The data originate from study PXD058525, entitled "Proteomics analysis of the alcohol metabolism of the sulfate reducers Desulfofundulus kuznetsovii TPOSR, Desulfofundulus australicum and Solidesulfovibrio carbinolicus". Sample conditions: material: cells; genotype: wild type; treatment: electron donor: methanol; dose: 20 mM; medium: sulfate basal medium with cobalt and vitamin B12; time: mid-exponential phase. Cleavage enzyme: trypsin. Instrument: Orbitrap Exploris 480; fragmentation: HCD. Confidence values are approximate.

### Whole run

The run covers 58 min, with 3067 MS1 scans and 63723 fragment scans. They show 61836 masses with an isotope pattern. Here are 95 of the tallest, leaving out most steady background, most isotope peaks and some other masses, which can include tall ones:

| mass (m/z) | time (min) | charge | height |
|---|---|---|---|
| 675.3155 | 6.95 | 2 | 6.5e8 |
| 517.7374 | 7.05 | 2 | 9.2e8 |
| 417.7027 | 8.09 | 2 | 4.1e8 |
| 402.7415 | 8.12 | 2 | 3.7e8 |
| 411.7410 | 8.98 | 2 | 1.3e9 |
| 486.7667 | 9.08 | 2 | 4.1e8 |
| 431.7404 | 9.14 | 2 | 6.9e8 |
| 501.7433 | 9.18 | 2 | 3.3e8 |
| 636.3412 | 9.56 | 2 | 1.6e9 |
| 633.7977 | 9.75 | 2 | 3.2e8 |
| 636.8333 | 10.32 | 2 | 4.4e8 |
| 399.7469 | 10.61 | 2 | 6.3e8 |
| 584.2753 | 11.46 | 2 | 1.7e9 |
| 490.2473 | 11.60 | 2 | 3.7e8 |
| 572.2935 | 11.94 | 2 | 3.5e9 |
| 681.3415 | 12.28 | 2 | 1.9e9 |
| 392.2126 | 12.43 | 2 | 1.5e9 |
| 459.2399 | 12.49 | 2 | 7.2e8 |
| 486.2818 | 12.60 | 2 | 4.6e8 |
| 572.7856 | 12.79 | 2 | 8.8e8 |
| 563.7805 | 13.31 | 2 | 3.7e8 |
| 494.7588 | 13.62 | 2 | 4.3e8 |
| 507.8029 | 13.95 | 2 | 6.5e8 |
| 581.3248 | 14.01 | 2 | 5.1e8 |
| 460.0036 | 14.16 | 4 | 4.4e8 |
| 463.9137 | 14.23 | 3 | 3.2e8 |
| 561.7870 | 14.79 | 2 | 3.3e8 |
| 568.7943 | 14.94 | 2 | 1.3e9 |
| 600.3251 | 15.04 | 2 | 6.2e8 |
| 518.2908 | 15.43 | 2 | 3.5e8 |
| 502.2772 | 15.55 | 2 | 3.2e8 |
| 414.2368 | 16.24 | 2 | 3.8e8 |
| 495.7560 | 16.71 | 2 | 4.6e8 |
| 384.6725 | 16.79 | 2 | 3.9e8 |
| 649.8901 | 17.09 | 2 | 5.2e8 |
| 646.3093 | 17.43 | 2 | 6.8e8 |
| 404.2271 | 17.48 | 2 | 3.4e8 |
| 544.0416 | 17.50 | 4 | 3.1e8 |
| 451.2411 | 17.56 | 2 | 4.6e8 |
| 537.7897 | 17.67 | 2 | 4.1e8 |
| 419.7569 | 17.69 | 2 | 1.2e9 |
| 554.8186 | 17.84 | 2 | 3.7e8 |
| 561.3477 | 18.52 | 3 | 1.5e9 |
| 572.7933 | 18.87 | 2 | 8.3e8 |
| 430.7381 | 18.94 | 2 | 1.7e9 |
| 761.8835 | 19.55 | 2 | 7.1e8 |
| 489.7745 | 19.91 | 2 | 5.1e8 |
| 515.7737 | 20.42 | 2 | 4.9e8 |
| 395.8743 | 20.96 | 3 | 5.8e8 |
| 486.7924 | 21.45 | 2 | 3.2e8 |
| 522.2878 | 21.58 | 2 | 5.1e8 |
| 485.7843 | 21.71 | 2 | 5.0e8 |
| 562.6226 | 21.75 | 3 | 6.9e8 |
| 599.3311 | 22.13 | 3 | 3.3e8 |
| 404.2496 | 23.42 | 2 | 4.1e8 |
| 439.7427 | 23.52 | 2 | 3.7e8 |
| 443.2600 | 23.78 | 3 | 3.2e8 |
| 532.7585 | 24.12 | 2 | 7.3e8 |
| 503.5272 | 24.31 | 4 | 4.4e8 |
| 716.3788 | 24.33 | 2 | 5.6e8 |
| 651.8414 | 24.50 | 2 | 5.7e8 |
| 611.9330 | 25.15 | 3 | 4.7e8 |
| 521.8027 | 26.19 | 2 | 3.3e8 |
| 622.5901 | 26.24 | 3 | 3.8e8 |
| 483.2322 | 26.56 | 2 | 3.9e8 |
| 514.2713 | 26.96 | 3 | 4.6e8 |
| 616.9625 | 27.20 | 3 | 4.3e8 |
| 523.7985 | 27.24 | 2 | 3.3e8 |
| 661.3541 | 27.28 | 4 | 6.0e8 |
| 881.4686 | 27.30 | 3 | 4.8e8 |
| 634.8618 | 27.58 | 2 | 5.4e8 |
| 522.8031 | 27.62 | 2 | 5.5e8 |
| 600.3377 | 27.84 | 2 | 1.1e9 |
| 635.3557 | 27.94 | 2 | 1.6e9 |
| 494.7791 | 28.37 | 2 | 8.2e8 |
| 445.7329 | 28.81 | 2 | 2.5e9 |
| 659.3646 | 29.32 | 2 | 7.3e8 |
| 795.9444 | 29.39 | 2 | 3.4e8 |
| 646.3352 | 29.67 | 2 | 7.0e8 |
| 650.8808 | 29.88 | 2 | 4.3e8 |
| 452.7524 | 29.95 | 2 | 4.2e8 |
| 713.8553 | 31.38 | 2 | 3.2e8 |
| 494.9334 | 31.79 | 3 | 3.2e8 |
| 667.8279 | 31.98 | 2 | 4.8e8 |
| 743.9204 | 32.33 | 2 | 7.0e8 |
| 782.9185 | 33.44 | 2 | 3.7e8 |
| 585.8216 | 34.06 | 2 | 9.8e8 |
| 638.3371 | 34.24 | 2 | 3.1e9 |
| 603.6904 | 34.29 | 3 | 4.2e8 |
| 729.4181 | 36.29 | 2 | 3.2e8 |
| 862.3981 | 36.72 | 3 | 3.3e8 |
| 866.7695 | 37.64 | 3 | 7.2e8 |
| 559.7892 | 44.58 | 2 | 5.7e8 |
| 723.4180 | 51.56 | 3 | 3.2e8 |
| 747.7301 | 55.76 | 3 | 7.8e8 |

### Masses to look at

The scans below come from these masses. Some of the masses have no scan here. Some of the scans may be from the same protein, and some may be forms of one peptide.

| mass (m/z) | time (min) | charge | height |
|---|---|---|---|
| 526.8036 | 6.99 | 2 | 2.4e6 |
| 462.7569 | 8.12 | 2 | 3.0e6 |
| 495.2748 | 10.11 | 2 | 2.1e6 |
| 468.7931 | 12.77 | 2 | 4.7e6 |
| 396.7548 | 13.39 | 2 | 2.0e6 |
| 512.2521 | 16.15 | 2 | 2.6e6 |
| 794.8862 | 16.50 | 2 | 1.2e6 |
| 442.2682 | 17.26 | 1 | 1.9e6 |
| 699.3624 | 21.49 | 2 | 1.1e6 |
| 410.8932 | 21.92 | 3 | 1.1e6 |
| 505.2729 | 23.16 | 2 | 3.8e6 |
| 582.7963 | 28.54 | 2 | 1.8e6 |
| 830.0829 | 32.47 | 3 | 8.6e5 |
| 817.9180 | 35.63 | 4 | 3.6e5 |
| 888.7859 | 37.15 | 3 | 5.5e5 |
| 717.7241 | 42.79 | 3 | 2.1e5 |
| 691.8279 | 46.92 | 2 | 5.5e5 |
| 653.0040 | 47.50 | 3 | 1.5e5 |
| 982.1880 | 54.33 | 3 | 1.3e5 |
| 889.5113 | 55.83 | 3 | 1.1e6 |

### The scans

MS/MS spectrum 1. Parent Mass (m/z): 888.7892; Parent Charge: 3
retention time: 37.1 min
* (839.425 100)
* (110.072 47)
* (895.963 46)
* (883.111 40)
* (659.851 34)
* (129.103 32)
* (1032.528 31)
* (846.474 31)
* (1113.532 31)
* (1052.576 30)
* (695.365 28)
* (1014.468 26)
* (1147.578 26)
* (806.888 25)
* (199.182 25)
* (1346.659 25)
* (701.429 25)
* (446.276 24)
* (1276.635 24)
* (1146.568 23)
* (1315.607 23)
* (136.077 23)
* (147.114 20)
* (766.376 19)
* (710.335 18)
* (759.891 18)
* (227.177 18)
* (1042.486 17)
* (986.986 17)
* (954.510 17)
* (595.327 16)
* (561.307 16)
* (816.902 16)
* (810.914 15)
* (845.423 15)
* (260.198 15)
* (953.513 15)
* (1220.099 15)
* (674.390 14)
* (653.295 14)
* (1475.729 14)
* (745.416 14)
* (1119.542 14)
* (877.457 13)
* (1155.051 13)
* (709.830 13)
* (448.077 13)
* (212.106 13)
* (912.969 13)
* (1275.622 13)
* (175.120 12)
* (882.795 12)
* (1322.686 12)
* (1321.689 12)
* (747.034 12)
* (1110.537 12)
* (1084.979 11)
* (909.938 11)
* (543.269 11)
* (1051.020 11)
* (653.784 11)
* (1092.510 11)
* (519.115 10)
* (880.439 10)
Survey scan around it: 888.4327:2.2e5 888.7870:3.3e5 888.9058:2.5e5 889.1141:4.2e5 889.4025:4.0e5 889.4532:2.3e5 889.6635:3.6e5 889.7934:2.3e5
Match: LLEAHEFIVHEAENGETALDAISR (near certain, 99%)
Fragment ions: 110.072 = Imm-H, 883.111 = precursor-NH3+++, 659.851 = b(11)++, 1032.528 = y(10), 846.474 = y(8), 1052.576 = b(9), 695.365 = b(12)++, 1147.578 = y(11) M+1, 806.888 = y(15)++, 199.182 = a(2), 1346.659 = y(13), 446.276 = y(4), 1146.568 = y(11), 759.891 = b(13)++, 227.177 = b(2), 1042.486 = y(19)-NH3++, 986.986 = b(18)-H2O++, 954.510 = b(8) M+1, 595.327 = b(10)++, 561.307 = y(5), 816.902 = b(14)++, 845.423 = b(15)++, 953.513 = b(8), 674.390 = y(6), 745.416 = y(7), 1119.542 = y(20)++, 1155.051 = y(21)++, 912.969 = y(17)++, 1275.622 = y(12), 175.120 = y(1), 1110.537 = y(20)-H2O++, 909.938 = b(16)++, 1051.020 = y(19)++

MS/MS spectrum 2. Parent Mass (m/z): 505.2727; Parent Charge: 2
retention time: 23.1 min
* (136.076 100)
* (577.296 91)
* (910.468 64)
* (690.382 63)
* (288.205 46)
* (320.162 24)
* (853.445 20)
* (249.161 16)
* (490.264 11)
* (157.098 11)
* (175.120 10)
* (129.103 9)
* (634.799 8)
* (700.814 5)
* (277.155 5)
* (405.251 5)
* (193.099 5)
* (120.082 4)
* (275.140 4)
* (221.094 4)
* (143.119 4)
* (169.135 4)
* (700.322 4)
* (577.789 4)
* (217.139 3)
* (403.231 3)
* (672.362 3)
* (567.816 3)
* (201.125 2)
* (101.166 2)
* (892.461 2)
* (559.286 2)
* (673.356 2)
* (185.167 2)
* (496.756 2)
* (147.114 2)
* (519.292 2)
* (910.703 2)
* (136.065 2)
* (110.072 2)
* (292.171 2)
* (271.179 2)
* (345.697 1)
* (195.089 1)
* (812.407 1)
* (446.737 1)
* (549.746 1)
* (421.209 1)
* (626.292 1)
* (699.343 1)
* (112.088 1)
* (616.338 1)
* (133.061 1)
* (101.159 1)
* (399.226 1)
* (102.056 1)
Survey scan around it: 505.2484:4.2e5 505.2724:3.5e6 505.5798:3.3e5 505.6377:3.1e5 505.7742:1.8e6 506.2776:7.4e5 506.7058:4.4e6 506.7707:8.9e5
Match: VGYLSSDLR (near certain, 99%)
Fragment ions: 136.076 = Imm-Y, 577.296 = y(5), 910.468 = y(8), 690.382 = y(6), 288.205 = y(2), 320.162 = b(3), 853.445 = y(7), 249.161 = internal-YL-CO, 490.264 = y(4), 157.098 = b(2), 175.120 = y(1), 129.103 = a(2), 277.155 = internal-YL, 193.099 = internal-GY-CO, 221.094 = internal-GY, 403.231 = y(3), 201.125 = internal-LS, 892.461 = y(8)-H2O, 559.286 = y(5)-H2O, 673.356 = y(6)-NH3, 496.756 = precursor-NH3++, 292.171 = a(3), 271.179 = y(2)-NH3, 345.697 = y(6)++, 421.209 = internal-GYLS, 112.088 = Imm-R-NH3

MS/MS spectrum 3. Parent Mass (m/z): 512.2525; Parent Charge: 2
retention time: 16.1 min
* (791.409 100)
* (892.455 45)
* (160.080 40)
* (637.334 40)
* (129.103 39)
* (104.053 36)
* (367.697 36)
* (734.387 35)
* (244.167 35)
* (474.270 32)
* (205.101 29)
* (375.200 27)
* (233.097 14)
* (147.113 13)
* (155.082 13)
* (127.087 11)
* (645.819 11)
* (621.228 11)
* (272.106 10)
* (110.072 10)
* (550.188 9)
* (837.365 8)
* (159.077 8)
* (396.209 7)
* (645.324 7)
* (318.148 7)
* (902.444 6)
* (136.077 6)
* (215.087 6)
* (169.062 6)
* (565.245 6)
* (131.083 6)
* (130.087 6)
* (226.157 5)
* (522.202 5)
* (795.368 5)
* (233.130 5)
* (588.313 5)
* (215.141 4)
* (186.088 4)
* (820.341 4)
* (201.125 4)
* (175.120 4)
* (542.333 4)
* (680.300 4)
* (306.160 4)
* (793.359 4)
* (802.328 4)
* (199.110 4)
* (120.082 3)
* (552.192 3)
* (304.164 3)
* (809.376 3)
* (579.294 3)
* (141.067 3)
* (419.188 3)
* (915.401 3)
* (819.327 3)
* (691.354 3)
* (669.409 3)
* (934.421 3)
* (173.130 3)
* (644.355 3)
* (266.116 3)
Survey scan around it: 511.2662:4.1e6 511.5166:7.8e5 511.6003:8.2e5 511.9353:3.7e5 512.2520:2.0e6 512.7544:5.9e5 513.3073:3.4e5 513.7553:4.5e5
Match: MTGPYVARE (near certain, 99%)
Fragment ions: 791.409 = y(7), 892.455 = y(8), 637.334 = y(5), 104.053 = Imm-M, 367.697 = y(6)++, 734.387 = y(6), 474.270 = y(4), 205.101 = a(2), 375.200 = y(3), 233.097 = b(2), 155.082 = internal-GP, 127.087 = internal-GP-CO, 272.106 = b(3)-H2O, 159.077 = internal-TG, 396.209 = y(7)++, 318.148 = internal-GPY, 136.077 = Imm-Y, 215.087 = b(2)-H2O, 131.083 = internal-TG-CO, 304.164 = y(2), 141.067 = internal-TG-H2O

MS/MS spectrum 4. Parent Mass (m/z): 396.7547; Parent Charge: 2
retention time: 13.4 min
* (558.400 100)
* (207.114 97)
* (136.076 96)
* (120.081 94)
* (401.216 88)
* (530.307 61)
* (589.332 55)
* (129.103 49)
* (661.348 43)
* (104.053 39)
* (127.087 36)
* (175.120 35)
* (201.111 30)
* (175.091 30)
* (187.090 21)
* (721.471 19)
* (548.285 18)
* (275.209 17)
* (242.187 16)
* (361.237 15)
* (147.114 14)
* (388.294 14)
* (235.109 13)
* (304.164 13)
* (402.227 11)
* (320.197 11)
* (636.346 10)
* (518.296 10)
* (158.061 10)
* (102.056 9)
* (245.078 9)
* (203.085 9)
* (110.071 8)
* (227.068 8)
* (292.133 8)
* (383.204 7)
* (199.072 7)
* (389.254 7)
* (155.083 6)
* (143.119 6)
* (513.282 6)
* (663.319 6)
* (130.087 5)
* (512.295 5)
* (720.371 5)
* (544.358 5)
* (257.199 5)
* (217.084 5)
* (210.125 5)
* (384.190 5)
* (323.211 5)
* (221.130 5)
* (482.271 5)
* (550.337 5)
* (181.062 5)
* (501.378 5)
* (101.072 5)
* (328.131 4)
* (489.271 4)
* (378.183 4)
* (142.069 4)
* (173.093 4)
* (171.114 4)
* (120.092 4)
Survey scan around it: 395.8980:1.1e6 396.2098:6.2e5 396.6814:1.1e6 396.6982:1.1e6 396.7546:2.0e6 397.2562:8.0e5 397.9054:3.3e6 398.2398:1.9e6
Match: AYGILKK (near certain, 99%)
Fragment ions: 558.400 = y(5), 207.114 = a(2), 136.076 = Imm-Y, 129.103 = y(1)-H2O, 721.471 = y(6), 275.209 = y(2), 361.237 = y(6)++, 147.114 = y(1), 388.294 = y(3), 235.109 = b(2), 518.296 = b(5), 292.133 = b(3), 130.087 = y(1)-NH3, 257.199 = y(2)-H2O, 501.378 = y(4)

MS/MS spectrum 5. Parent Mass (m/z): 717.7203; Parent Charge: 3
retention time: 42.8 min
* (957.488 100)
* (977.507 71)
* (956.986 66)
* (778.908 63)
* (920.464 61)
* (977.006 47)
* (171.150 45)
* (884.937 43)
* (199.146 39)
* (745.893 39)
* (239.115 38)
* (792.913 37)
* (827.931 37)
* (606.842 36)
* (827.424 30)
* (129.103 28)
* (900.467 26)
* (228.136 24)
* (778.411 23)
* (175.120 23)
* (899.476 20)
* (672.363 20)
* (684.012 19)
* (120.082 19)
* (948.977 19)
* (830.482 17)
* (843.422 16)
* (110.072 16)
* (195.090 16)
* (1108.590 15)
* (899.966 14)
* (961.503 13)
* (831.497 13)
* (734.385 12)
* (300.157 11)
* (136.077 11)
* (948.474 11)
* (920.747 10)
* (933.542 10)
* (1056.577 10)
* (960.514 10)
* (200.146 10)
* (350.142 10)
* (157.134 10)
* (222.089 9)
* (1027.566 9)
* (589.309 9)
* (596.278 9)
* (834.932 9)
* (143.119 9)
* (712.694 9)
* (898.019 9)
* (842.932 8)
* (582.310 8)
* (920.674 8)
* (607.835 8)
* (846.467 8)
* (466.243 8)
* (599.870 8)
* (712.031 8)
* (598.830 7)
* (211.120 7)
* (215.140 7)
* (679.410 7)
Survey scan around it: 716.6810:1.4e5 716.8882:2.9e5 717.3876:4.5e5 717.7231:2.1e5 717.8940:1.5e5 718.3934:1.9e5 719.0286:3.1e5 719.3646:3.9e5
Match: VVIADYFMPGLDGVELTRR (near certain, 99%)
Fragment ions: 977.507 = y(17)++ M+1, 920.464 = y(16)++, 977.006 = y(17)++, 171.150 = a(2), 884.937 = y(15)++, 199.146 = b(2), 745.893 = y(13)++, 827.931 = y(14)++ M+1, 606.842 = y(11)++, 827.424 = y(14)++, 175.120 = y(1), 672.363 = y(12)++, 120.082 = Imm-F, 830.482 = y(7), 300.157 = internal-IAD, 136.077 = Imm-Y

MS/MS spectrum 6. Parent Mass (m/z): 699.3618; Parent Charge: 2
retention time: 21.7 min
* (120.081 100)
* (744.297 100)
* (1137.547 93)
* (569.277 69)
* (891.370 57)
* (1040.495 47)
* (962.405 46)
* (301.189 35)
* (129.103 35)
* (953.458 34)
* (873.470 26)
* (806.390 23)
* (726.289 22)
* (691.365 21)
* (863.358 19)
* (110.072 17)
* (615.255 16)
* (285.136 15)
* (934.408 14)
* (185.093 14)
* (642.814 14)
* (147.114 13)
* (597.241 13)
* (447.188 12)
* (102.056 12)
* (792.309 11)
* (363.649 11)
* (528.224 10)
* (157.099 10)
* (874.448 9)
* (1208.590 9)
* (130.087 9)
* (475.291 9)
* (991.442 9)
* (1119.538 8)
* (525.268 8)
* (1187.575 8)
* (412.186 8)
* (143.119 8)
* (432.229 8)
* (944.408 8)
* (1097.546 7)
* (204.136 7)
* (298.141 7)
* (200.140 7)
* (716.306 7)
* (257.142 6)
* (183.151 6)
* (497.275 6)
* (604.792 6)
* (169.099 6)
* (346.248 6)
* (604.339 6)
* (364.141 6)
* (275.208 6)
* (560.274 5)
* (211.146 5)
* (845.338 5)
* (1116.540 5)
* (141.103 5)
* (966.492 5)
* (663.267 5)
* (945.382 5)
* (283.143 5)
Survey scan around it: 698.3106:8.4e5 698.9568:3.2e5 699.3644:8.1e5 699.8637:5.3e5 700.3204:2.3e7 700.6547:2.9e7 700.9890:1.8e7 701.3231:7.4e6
Match: LPANEPGSSIMPGK (very likely, 90%)
Fragment ions: 301.189 = y(3), 129.103 = y(1)-H2O, 642.814 = y(13)++, 147.114 = y(1), 102.056 = Imm-E, 130.087 = y(1)-NH3, 525.268 = b(5), 1187.575 = y(12), 432.229 = y(4), 1097.546 = b(11), 204.136 = y(2), 183.151 = a(2), 497.275 = a(5), 211.146 = b(2), 1116.540 = y(11), 966.492 = b(10)
Further peaks fit a co-eluting peptide: HFENSEFAPSFDSEEAKK [z=3] - 275.208 = y(2), 285.136 = b(2), 346.248 = y(3), 475.291 = y(4), 528.224 = b(4), 615.255 = b(5), 691.365 = y(6), 744.297 = b(6), 806.390 = y(7), 891.370 = b(7), 953.458 = y(8), 962.405 = b(8), 1040.495 = y(9), 1137.547 = y(10), 1208.590 = y(11)

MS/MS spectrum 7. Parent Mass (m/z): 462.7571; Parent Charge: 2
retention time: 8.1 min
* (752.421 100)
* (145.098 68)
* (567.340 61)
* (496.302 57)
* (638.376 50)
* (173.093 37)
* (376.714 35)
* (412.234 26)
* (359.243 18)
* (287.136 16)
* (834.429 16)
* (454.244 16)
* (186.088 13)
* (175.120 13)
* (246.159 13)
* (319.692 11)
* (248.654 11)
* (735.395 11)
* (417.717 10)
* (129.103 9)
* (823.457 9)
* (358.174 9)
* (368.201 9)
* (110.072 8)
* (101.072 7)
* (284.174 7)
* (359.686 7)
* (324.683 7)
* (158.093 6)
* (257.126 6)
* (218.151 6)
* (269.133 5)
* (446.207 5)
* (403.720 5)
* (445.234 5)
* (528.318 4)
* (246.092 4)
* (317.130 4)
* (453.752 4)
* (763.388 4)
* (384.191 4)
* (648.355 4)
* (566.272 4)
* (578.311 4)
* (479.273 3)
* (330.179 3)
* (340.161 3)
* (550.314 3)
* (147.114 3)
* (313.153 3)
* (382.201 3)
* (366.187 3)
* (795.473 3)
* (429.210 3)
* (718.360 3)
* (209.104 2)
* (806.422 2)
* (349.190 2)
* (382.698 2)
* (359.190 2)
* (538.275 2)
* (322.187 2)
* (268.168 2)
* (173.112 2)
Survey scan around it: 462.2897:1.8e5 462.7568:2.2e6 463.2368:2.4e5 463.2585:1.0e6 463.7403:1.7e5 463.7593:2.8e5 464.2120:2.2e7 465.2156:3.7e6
Match: TANAAHLAR (near certain, 99%)
Fragment ions: 752.421 = y(7), 145.098 = a(2), 567.340 = y(5), 496.302 = y(4), 638.376 = y(6), 173.093 = b(2), 376.714 = y(7)++, 412.234 = y(8)++, 359.243 = y(3), 287.136 = b(3), 454.244 = precursor-NH3++, 186.088 = internal-AN, 175.120 = y(1), 246.159 = y(2), 319.692 = y(6)++, 248.654 = y(4)++, 735.395 = y(7)-NH3, 823.457 = y(8), 358.174 = b(4), 368.201 = y(7)-NH3++, 110.072 = Imm-H, 284.174 = y(5)++, 158.093 = y(1)-NH3, 257.126 = internal-ANA, 403.720 = y(8)-NH3++, 453.752 = precursor-H2O++, 566.272 = b(6), 479.273 = y(4)-NH3, 330.179 = a(4), 340.161 = b(4)-H2O, 550.314 = y(5)-NH3, 429.210 = b(5), 209.104 = internal-AH, 538.275 = a(6), 322.187 = internal-AHL

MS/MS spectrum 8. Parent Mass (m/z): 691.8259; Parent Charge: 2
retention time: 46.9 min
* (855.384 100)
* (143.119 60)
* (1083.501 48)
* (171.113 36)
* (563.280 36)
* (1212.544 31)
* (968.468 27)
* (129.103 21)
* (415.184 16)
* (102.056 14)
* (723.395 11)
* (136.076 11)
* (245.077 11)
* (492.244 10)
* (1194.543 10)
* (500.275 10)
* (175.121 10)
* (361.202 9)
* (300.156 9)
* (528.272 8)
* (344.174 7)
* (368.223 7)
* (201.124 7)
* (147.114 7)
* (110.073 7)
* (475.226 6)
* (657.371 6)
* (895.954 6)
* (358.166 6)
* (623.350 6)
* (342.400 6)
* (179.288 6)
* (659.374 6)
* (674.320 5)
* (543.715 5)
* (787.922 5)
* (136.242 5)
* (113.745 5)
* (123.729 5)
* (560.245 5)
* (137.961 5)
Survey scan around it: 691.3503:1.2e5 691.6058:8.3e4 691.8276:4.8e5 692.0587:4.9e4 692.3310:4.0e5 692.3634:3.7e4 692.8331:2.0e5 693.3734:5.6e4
Match: GLEDLYEAMWR (near certain, 99%)
Fragment ions: 855.384 = y(6), 143.119 = a(2), 1083.501 = y(8), 171.113 = b(2), 563.280 = y(4), 1212.544 = y(9), 968.468 = y(7), 415.184 = b(4), 102.056 = Imm-E, 136.076 = Imm-Y, 245.077 = internal-ED, 492.244 = y(3), 1194.543 = y(9)-H2O, 500.275 = a(5), 175.121 = y(1), 361.202 = y(2), 300.156 = b(3), 528.272 = b(5), 344.174 = y(2)-NH3, 358.166 = internal-LED, 674.320 = y(5)-H2O

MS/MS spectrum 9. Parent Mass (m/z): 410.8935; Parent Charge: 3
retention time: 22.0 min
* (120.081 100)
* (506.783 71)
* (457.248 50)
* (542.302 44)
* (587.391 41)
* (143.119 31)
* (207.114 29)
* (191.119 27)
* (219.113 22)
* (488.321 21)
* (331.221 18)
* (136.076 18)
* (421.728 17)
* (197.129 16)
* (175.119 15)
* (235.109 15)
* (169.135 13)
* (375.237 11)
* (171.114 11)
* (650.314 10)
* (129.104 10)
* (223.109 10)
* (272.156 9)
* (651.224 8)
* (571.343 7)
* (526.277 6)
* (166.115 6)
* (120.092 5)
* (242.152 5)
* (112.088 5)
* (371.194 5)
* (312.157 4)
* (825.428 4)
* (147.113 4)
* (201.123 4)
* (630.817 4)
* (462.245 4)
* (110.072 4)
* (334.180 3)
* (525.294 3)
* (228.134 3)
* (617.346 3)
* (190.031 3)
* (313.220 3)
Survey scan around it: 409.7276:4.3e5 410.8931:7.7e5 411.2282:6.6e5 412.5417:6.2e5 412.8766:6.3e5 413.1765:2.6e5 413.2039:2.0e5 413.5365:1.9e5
Match: FAVAGLEPDRR (near certain, 99%)
Fragment ions: 120.081 = Imm-F, 506.783 = y(9)++, 457.248 = y(8)++, 542.302 = y(10)++, 143.119 = internal-AV-CO, 191.119 = a(2), 219.113 = b(2), 331.221 = y(2), 421.728 = y(7)++, 175.119 = y(1), 171.114 = internal-AV, 272.156 = y(4)++, 526.277 = y(4)-NH3, 166.115 = y(2)++, 242.152 = internal-AVA, 112.088 = Imm-R-NH3, 371.194 = internal-AGLE, 825.428 = y(7)-NH3, 525.294 = y(4)-H2O, 228.134 = internal-VAG

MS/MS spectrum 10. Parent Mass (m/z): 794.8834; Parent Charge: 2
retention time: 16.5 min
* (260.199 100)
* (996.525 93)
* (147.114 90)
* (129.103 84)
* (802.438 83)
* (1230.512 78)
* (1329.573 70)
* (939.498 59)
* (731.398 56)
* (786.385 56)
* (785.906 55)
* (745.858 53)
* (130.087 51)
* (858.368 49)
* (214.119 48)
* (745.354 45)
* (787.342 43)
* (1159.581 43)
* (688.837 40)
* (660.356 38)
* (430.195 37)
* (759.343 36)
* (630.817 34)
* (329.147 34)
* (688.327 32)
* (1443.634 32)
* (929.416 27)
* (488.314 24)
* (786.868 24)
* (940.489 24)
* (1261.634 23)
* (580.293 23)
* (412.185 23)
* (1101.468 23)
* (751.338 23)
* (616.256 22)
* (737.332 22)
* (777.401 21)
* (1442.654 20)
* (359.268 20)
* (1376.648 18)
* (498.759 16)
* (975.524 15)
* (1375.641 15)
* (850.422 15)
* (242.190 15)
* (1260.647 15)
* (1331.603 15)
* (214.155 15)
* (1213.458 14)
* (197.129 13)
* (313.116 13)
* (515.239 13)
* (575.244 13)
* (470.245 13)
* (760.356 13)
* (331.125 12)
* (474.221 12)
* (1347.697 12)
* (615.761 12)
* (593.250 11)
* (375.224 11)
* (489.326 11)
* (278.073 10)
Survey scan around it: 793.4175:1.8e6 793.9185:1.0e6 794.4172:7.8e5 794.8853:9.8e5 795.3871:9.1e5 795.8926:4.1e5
Match: VNDTYGHAAGDEVLK (very likely, 90%)
Fragment ions: 260.199 = y(2), 996.525 = y(10), 147.114 = y(1), 129.103 = y(1)-H2O, 802.438 = y(8), 1230.512 = b(12), 1329.573 = b(13), 939.498 = y(9), 731.398 = y(7), 786.385 = precursor-NH3++, 745.858 = y(14)++ M+1, 130.087 = y(1)-NH3, 858.368 = b(8), 214.119 = b(2), 745.354 = y(14)++, 787.342 = b(7), 1159.581 = y(11), 660.356 = y(6), 430.195 = b(4), 759.343 = a(7), 630.817 = y(12)++, 329.147 = b(3), 688.327 = y(13)++, 929.416 = b(9), 488.314 = y(4), 580.293 = y(11)++, 412.185 = b(4)-H2O, 1101.468 = b(11), 1442.654 = b(14), 359.268 = y(3), 1376.648 = y(13) M+1, 498.759 = y(10)++, 1375.641 = y(13), 242.190 = y(2)-H2O, 1213.458 = b(12)-NH3, 313.116 = internal-NDT-H2O, 575.244 = b(5)-H2O, 470.245 = y(9)++, 331.125 = internal-NDT, 615.761 = b(12)++, 593.250 = b(5)

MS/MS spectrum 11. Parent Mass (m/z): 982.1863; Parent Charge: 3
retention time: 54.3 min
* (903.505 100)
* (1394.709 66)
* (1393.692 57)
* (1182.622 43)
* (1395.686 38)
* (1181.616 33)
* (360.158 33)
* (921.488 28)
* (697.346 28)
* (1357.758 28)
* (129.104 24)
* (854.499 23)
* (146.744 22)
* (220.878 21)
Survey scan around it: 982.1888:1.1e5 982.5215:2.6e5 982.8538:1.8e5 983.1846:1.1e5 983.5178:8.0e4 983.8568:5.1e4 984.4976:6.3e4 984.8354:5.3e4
Match: IVEAQQALEQAIGLSPDFMPAYINLGR (toss-up, 60%); anything else (toss-up, 40%)
Fragment ions: 903.505 = y(8), 1393.692 = y(12), 1182.622 = b(11) M+1, 1181.616 = b(11), 360.158 = internal-PDF, 697.346 = y(12)++

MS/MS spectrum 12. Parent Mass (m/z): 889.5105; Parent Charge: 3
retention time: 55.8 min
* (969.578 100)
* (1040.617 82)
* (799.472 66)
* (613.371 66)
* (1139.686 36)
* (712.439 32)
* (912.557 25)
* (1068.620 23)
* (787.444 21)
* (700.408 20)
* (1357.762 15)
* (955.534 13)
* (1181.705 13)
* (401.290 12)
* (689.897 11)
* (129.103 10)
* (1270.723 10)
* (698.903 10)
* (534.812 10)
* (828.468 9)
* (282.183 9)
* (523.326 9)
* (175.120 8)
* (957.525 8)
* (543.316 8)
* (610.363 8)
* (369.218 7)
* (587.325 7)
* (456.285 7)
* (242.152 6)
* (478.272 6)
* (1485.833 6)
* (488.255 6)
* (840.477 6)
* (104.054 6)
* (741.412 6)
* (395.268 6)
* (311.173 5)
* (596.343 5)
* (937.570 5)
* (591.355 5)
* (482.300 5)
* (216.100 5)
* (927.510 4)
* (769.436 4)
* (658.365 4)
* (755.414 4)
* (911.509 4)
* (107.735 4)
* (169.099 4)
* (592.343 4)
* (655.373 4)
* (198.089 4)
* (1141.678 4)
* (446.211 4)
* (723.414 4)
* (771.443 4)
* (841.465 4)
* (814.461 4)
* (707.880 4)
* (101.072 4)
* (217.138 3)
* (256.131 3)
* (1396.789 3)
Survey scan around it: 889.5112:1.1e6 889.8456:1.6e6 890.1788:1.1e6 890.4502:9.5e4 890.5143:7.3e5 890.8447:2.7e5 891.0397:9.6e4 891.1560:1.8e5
Match: MLKDVLSPALIQSMVAGLSVPDLIR (near certain, 99%)
Fragment ions: 969.578 = y(9), 1040.617 = y(10), 799.472 = y(7), 613.371 = y(5), 1139.686 = y(11), 712.439 = y(6), 912.557 = y(8), 1068.620 = b(10), 787.444 = b(7), 700.408 = b(6), 1357.762 = y(13), 955.534 = b(9), 1181.705 = b(11), 401.290 = y(3), 689.897 = b(13)-H2O++, 1270.723 = y(12), 698.903 = b(13)++, 534.812 = b(10)++, 282.183 = internal-PAL, 523.326 = internal-PALIQ, 175.120 = y(1), 610.363 = internal-PALIQS, 369.218 = internal-LSPA, 587.325 = b(5), 456.285 = internal-LKDV, 242.152 = internal-IQ, 478.272 = b(9)++, 488.255 = b(4), 840.477 = b(16)-H2O++, 104.054 = Imm-M, 395.268 = internal-PALI, 596.343 = y(5)-NH3, 591.355 = b(11)++, 216.100 = internal-QS, 769.436 = b(7)-H2O, 755.414 = b(14)-H2O++, 169.099 = internal-PA, 198.089 = internal-QS-H2O, 446.211 = internal-QSMV, 101.072 = Imm-Q, 217.138 = a(2), 256.131 = internal-SPA, 1396.789 = b(13)

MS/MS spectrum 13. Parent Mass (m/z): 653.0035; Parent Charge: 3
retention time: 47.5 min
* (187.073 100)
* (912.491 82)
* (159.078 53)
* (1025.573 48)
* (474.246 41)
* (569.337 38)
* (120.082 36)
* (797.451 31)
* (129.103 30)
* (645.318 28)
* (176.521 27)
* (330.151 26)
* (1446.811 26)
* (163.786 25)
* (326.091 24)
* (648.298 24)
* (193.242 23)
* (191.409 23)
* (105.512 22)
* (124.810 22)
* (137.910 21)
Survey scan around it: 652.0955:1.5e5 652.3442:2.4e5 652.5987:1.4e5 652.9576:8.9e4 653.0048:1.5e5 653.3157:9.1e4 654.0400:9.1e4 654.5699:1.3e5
Match: GETPMTLAMIDIDFFKK (very likely, 90%)
Fragment ions: 187.073 = b(2), 912.491 = y(7), 159.078 = a(2), 1025.573 = y(8), 569.337 = y(4), 120.082 = Imm-F, 797.451 = y(6), 129.103 = y(1)-H2O, 645.318 = internal-PMTLAM, 330.151 = internal-TPM

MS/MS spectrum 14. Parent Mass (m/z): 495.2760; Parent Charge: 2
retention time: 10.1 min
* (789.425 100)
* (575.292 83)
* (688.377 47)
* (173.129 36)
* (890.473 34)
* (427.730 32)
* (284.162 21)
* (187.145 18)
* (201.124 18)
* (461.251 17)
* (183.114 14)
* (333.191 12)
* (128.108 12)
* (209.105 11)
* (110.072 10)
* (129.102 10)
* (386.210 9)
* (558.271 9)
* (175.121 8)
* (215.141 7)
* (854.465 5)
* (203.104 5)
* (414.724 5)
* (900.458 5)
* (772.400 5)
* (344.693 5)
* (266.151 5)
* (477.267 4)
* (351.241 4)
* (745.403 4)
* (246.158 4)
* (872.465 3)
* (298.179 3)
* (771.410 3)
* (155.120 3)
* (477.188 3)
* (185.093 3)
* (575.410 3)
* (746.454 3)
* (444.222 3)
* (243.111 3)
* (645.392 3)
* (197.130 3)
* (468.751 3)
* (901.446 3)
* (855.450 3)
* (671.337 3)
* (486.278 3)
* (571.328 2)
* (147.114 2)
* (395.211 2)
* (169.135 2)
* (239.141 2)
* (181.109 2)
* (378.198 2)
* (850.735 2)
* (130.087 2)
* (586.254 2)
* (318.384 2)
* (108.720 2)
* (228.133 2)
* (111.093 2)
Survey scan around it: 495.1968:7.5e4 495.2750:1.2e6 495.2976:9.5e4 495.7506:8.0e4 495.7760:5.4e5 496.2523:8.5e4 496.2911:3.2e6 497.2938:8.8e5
Match: VTTLNQSAR (near certain, 99%)
Fragment ions: 789.425 = y(7), 575.292 = y(5), 688.377 = y(6), 173.129 = a(2), 890.473 = y(8), 284.162 = b(3)-H2O, 187.145 = internal-TL-CO, 201.124 = b(2), 461.251 = y(4), 183.114 = b(2)-H2O, 333.191 = y(3), 386.210 = y(7)-H2O++, 558.271 = y(5)-NH3, 175.121 = y(1), 215.141 = internal-TL, 203.104 = internal-TT, 772.400 = y(7)-NH3, 344.693 = y(6)++, 246.158 = y(2), 872.465 = y(8)-H2O, 771.410 = y(7)-H2O, 185.093 = internal-TT-H2O, 444.222 = y(4)-NH3, 243.111 = internal-NQ, 197.130 = internal-TL-H2O, 486.278 = precursor-H2O++, 395.211 = y(7)++

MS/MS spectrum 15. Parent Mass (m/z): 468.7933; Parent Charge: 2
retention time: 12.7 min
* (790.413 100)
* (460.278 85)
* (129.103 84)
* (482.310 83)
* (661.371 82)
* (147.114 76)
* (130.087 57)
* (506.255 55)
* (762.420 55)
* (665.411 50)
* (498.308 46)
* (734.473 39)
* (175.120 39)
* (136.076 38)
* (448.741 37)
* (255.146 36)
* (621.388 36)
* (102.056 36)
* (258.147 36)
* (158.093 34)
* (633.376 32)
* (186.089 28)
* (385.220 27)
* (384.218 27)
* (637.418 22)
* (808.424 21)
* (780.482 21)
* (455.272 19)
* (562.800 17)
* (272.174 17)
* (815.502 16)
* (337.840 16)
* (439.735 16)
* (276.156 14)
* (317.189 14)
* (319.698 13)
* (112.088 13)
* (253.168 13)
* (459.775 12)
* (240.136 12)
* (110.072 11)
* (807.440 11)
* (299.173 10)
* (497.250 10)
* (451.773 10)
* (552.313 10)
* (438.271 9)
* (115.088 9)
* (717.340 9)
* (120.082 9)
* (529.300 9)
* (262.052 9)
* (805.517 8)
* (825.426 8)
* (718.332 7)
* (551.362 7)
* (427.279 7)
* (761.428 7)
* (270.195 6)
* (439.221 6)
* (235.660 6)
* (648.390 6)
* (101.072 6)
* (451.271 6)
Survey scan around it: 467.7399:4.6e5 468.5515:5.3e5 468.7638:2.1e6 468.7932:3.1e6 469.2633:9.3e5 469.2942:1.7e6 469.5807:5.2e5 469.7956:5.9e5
Match: NALRPIPR (very likely, 95%)
Fragment ions: 460.278 = precursor-NH3++, 482.310 = y(4), 665.411 = b(6), 734.473 = y(6)-NH3, 175.120 = y(1), 255.146 = y(2)-NH3, 621.388 = y(5)-NH3, 158.093 = a(2), 186.089 = b(2), 637.418 = a(6), 455.272 = b(4), 272.174 = y(2), 112.088 = Imm-R-NH3, 299.173 = b(3), 805.517 = y(7)-NH3, 427.279 = a(4), 648.390 = b(6)-NH3

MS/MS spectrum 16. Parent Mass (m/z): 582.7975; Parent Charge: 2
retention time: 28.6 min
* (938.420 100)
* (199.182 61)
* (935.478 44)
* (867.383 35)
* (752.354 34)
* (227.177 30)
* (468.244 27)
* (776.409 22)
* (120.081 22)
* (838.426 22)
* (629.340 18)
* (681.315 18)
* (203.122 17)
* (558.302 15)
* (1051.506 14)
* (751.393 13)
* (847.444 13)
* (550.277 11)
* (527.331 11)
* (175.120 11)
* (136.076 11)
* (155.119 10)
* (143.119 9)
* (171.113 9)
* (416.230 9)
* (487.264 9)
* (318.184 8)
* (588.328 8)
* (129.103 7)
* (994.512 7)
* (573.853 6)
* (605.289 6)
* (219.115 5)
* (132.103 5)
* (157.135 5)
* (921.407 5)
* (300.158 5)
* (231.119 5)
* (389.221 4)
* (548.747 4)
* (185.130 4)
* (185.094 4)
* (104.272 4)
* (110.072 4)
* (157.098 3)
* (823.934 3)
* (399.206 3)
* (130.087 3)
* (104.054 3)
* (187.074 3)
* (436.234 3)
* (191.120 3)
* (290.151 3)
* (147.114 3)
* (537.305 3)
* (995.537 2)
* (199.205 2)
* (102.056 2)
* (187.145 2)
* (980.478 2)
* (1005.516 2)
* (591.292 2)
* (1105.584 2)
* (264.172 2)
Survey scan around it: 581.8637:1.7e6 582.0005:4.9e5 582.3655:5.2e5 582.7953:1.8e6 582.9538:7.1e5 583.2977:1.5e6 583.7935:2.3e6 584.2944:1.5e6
Match: LLADAMNNFR (near certain, 99%)
Fragment ions: 938.420 = y(8), 199.182 = a(2), 867.383 = y(7), 752.354 = y(6), 227.177 = b(2), 120.081 = Imm-F, 681.315 = y(5), 1051.506 = y(9), 550.277 = y(4), 175.120 = y(1), 157.135 = internal-LA-CO, 300.158 = internal-LAD, 185.130 = internal-LA, 104.054 = Imm-M, 187.074 = internal-AD, 436.234 = y(3)

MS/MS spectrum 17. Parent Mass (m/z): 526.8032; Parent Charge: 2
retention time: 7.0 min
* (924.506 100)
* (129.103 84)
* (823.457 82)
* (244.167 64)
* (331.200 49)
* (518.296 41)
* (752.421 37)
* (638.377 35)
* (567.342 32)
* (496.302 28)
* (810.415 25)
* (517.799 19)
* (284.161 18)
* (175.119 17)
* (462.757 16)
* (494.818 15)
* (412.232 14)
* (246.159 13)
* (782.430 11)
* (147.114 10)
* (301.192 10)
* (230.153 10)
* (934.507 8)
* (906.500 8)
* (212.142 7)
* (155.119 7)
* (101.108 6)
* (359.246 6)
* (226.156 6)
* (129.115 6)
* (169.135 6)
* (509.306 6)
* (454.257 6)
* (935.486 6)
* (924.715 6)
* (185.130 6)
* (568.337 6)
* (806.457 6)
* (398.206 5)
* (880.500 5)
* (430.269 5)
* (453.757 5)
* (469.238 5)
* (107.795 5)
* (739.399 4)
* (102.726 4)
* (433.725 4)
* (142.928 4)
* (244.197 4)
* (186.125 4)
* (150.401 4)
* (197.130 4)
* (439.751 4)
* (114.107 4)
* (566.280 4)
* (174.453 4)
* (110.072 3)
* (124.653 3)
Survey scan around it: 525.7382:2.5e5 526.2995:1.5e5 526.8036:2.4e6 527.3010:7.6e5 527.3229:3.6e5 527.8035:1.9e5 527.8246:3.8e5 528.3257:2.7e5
Compared with scan 7, this peptide measures about 128.09 Da heavier. The peaks in common include scan 7's y(2), y(3), y(4), y(5), y(6), y(7), y(8) and y(8)++. Moved by the same mass: that scan's b(2) to 301.192 (b(3) here).
Match: KTANAAHLAR (near certain, 99%)
Fragment ions: 924.506 = y(9), 823.457 = y(8), 518.296 = precursor-NH3++, 752.421 = y(7), 638.377 = y(6), 567.342 = y(5), 496.302 = y(4), 517.799 = precursor-H2O++, 284.161 = b(3)-NH3, 175.119 = y(1), 462.757 = y(9)++, 412.232 = y(8)++, 246.159 = y(2), 301.192 = b(3), 230.153 = b(2), 906.500 = y(9)-H2O, 212.142 = b(2)-H2O, 101.108 = a(1), 359.246 = y(3), 129.115 = Imm-R, 185.130 = internal-LA, 398.206 = b(4)-NH3, 453.757 = y(9)-H2O++, 469.238 = b(5)-NH3, 439.751 = b(9)++, 110.072 = Imm-H

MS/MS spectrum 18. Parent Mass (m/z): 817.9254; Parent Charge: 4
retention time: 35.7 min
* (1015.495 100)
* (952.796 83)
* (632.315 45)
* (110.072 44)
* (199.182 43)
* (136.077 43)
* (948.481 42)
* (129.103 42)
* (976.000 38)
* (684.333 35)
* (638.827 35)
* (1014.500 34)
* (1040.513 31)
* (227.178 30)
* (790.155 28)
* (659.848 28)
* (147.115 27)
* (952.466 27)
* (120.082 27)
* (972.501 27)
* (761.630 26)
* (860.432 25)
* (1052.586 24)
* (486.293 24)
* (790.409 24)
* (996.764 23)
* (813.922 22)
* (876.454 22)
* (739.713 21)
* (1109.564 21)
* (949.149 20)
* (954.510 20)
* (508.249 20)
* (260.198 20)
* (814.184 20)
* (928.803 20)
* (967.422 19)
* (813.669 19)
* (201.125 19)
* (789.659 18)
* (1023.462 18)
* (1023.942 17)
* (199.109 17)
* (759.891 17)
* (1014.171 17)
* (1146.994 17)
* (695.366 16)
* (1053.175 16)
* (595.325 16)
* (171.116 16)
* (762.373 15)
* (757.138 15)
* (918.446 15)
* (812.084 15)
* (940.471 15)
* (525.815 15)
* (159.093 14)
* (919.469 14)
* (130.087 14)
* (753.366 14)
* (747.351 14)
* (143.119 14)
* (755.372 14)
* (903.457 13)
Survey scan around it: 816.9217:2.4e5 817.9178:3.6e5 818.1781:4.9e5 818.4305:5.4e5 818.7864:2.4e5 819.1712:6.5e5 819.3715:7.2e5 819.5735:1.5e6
Against scan 1, the neutral mass is about 604.33 Da heavier. The peaks in common include that scan's b(2), b(9), b(10)++, b(11)++, b(12)++ and b(13)++.
Match: LLEAHEFIVHEAENGETALDAISRHPEIK (very likely, 90%)
Fragment ions: 110.072 = Imm-H, 199.182 = a(2), 129.103 = y(1)-H2O, 976.000 = y(18)++, 1040.513 = y(19)++, 227.178 = b(2), 659.848 = b(11)++, 147.115 = y(1), 120.082 = Imm-F, 1052.586 = b(9), 486.293 = y(4), 813.922 = precursor-NH3++++ M+1, 739.713 = y(20)+++, 260.198 = y(2), 813.669 = precursor-NH3++++, 789.659 = y(28)++++, 759.891 = b(13)++, 695.366 = b(12)++, 595.325 = b(10)++, 940.471 = y(17)++, 525.815 = y(9)++, 130.087 = y(1)-NH3

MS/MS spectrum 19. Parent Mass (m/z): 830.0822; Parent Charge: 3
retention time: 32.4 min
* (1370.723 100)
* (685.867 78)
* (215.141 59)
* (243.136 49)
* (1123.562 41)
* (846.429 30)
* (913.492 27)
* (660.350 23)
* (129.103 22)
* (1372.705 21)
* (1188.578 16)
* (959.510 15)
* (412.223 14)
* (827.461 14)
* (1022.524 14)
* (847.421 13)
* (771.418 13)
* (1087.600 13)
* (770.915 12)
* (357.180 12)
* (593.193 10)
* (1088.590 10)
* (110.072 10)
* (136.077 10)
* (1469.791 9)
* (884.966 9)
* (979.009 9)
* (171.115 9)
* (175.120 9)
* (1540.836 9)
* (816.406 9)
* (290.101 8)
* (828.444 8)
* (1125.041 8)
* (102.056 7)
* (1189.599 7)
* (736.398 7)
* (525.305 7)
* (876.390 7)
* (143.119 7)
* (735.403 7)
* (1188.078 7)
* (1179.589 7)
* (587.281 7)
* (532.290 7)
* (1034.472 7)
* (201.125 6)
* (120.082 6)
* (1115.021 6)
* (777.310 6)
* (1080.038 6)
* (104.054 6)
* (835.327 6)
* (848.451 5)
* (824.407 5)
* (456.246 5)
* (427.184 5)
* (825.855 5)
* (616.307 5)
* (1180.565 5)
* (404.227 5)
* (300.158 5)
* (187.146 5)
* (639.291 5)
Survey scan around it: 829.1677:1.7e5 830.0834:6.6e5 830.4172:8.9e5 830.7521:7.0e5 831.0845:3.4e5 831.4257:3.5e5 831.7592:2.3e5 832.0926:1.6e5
Match: IESDSMGDIAVPADKLWGAQTQR (near certain, 99%)
Fragment ions: 1370.723 = y(12), 685.867 = y(12)++, 215.141 = a(2), 243.136 = b(2), 1123.562 = y(21)++, 846.429 = y(7), 913.492 = y(17)++, 660.350 = y(6), 1188.578 = y(22)++ M+1, 959.510 = y(8), 412.223 = internal-PADK, 827.461 = y(15)++, 1022.524 = y(19)++, 771.418 = y(14)++ M+1, 1087.600 = y(9), 770.915 = y(14)++, 357.180 = internal-GDIA, 1469.791 = y(13), 884.966 = y(16)++, 979.009 = y(18)++, 171.115 = internal-AV, 175.120 = y(1), 1540.836 = y(14), 290.101 = internal-SDS, 102.056 = Imm-E, 525.305 = internal-PADKL, 143.119 = internal-AV-CO, 735.403 = y(13)++, 1188.078 = y(22)++, 532.290 = y(4), 1080.038 = y(20)++, 104.054 = Imm-M, 835.327 = b(8), 824.407 = precursor-NH3+++, 427.184 = b(4)-H2O, 404.227 = y(3), 300.158 = internal-DIA

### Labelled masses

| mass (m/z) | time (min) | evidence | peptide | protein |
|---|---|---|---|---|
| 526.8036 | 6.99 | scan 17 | KTANAAHLAR | Glycosyl transferase (A0A4P6HJ42) |
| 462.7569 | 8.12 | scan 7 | TANAAHLAR | Glycosyl transferase (A0A4P6HJ42) |
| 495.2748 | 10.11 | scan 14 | VTTLNQSAR | Glycosyl transferase (A0A4P6HJ42) |
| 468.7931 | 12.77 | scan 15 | NALRPIPR | Glycosyl transferase (A0A4P6HJ42) |
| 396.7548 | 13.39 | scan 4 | AYGILKK | fumC |
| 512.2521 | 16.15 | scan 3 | MTGPYVARE | fumC |
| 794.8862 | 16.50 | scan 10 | VNDTYGHAAGDEVLK | diguanylate cyclase (A0A4V0YR94) |
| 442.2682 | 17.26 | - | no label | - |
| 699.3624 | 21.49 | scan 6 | LPANEPGSSIMPGK | fumC |
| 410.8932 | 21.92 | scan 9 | FAVAGLEPDRR | fumC |
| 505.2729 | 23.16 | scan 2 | VGYLSSDLR | Glycosyl transferase (A0A4P6HJ42) |
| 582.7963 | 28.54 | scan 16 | LLADAMNNFR | fumC |
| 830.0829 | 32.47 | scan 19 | IESDSMGDIAVPADKLWGAQTQR | fumC |
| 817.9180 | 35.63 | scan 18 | LLEAHEFIVHEAENGETALDAISRHPEIK | diguanylate cyclase (A0A4V0YR94) |
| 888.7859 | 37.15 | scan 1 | LLEAHEFIVHEAENGETALDAISR | diguanylate cyclase (A0A4V0YR94) |
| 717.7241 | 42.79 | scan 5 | VVIADYFMPGLDGVELTRR | diguanylate cyclase (A0A4V0YR94) |
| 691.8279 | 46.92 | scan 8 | GLEDLYEAMWR | Glycosyl transferase (A0A4P6HJ42) |
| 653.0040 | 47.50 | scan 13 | GETPMTLAMIDIDFFKK | diguanylate cyclase (A0A4V0YR94) |
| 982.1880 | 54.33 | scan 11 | IVEAQQALEQAIGLSPDFMPAYINLGR (uncertain) | Glycosyl transferase (A0A4P6HJ42), if the peptide is right |
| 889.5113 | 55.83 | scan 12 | MLKDVLSPALIQSMVAGLSVPDLIR | Glycosyl transferase (A0A4P6HJ42) |

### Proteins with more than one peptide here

- Scans 1, 5, 10, 13 and 18: 5 peptides of diguanylate cyclase (C3Y92_17920, A0A4V0YR94, Solidesulfovibrio carbinolicus). These scans cover residues 145-192 and 286-317 of its 418 residues.
- Scans 2, 7, 8, 12, 14, 15 and 17: 7 peptides of Glycosyl transferase (C3Y92_04795, A0A4P6HJ42, Solidesulfovibrio carbinolicus). These scans cover residues 1-25, 133-141, 251-259, 483-492, 593-603 and 653-660 of its 672 residues. Scan 11 may belong here too.
- Scans 3, 4, 6, 9, 16 and 19: 6 peptides of Fumarate hydratase class II (fumC, A0A4P6HMF4, Solidesulfovibrio carbinolicus). These scans cover residues 5-27, 46-52, 310-323, 374-383, 385-395 and 458-466 of its 466 residues.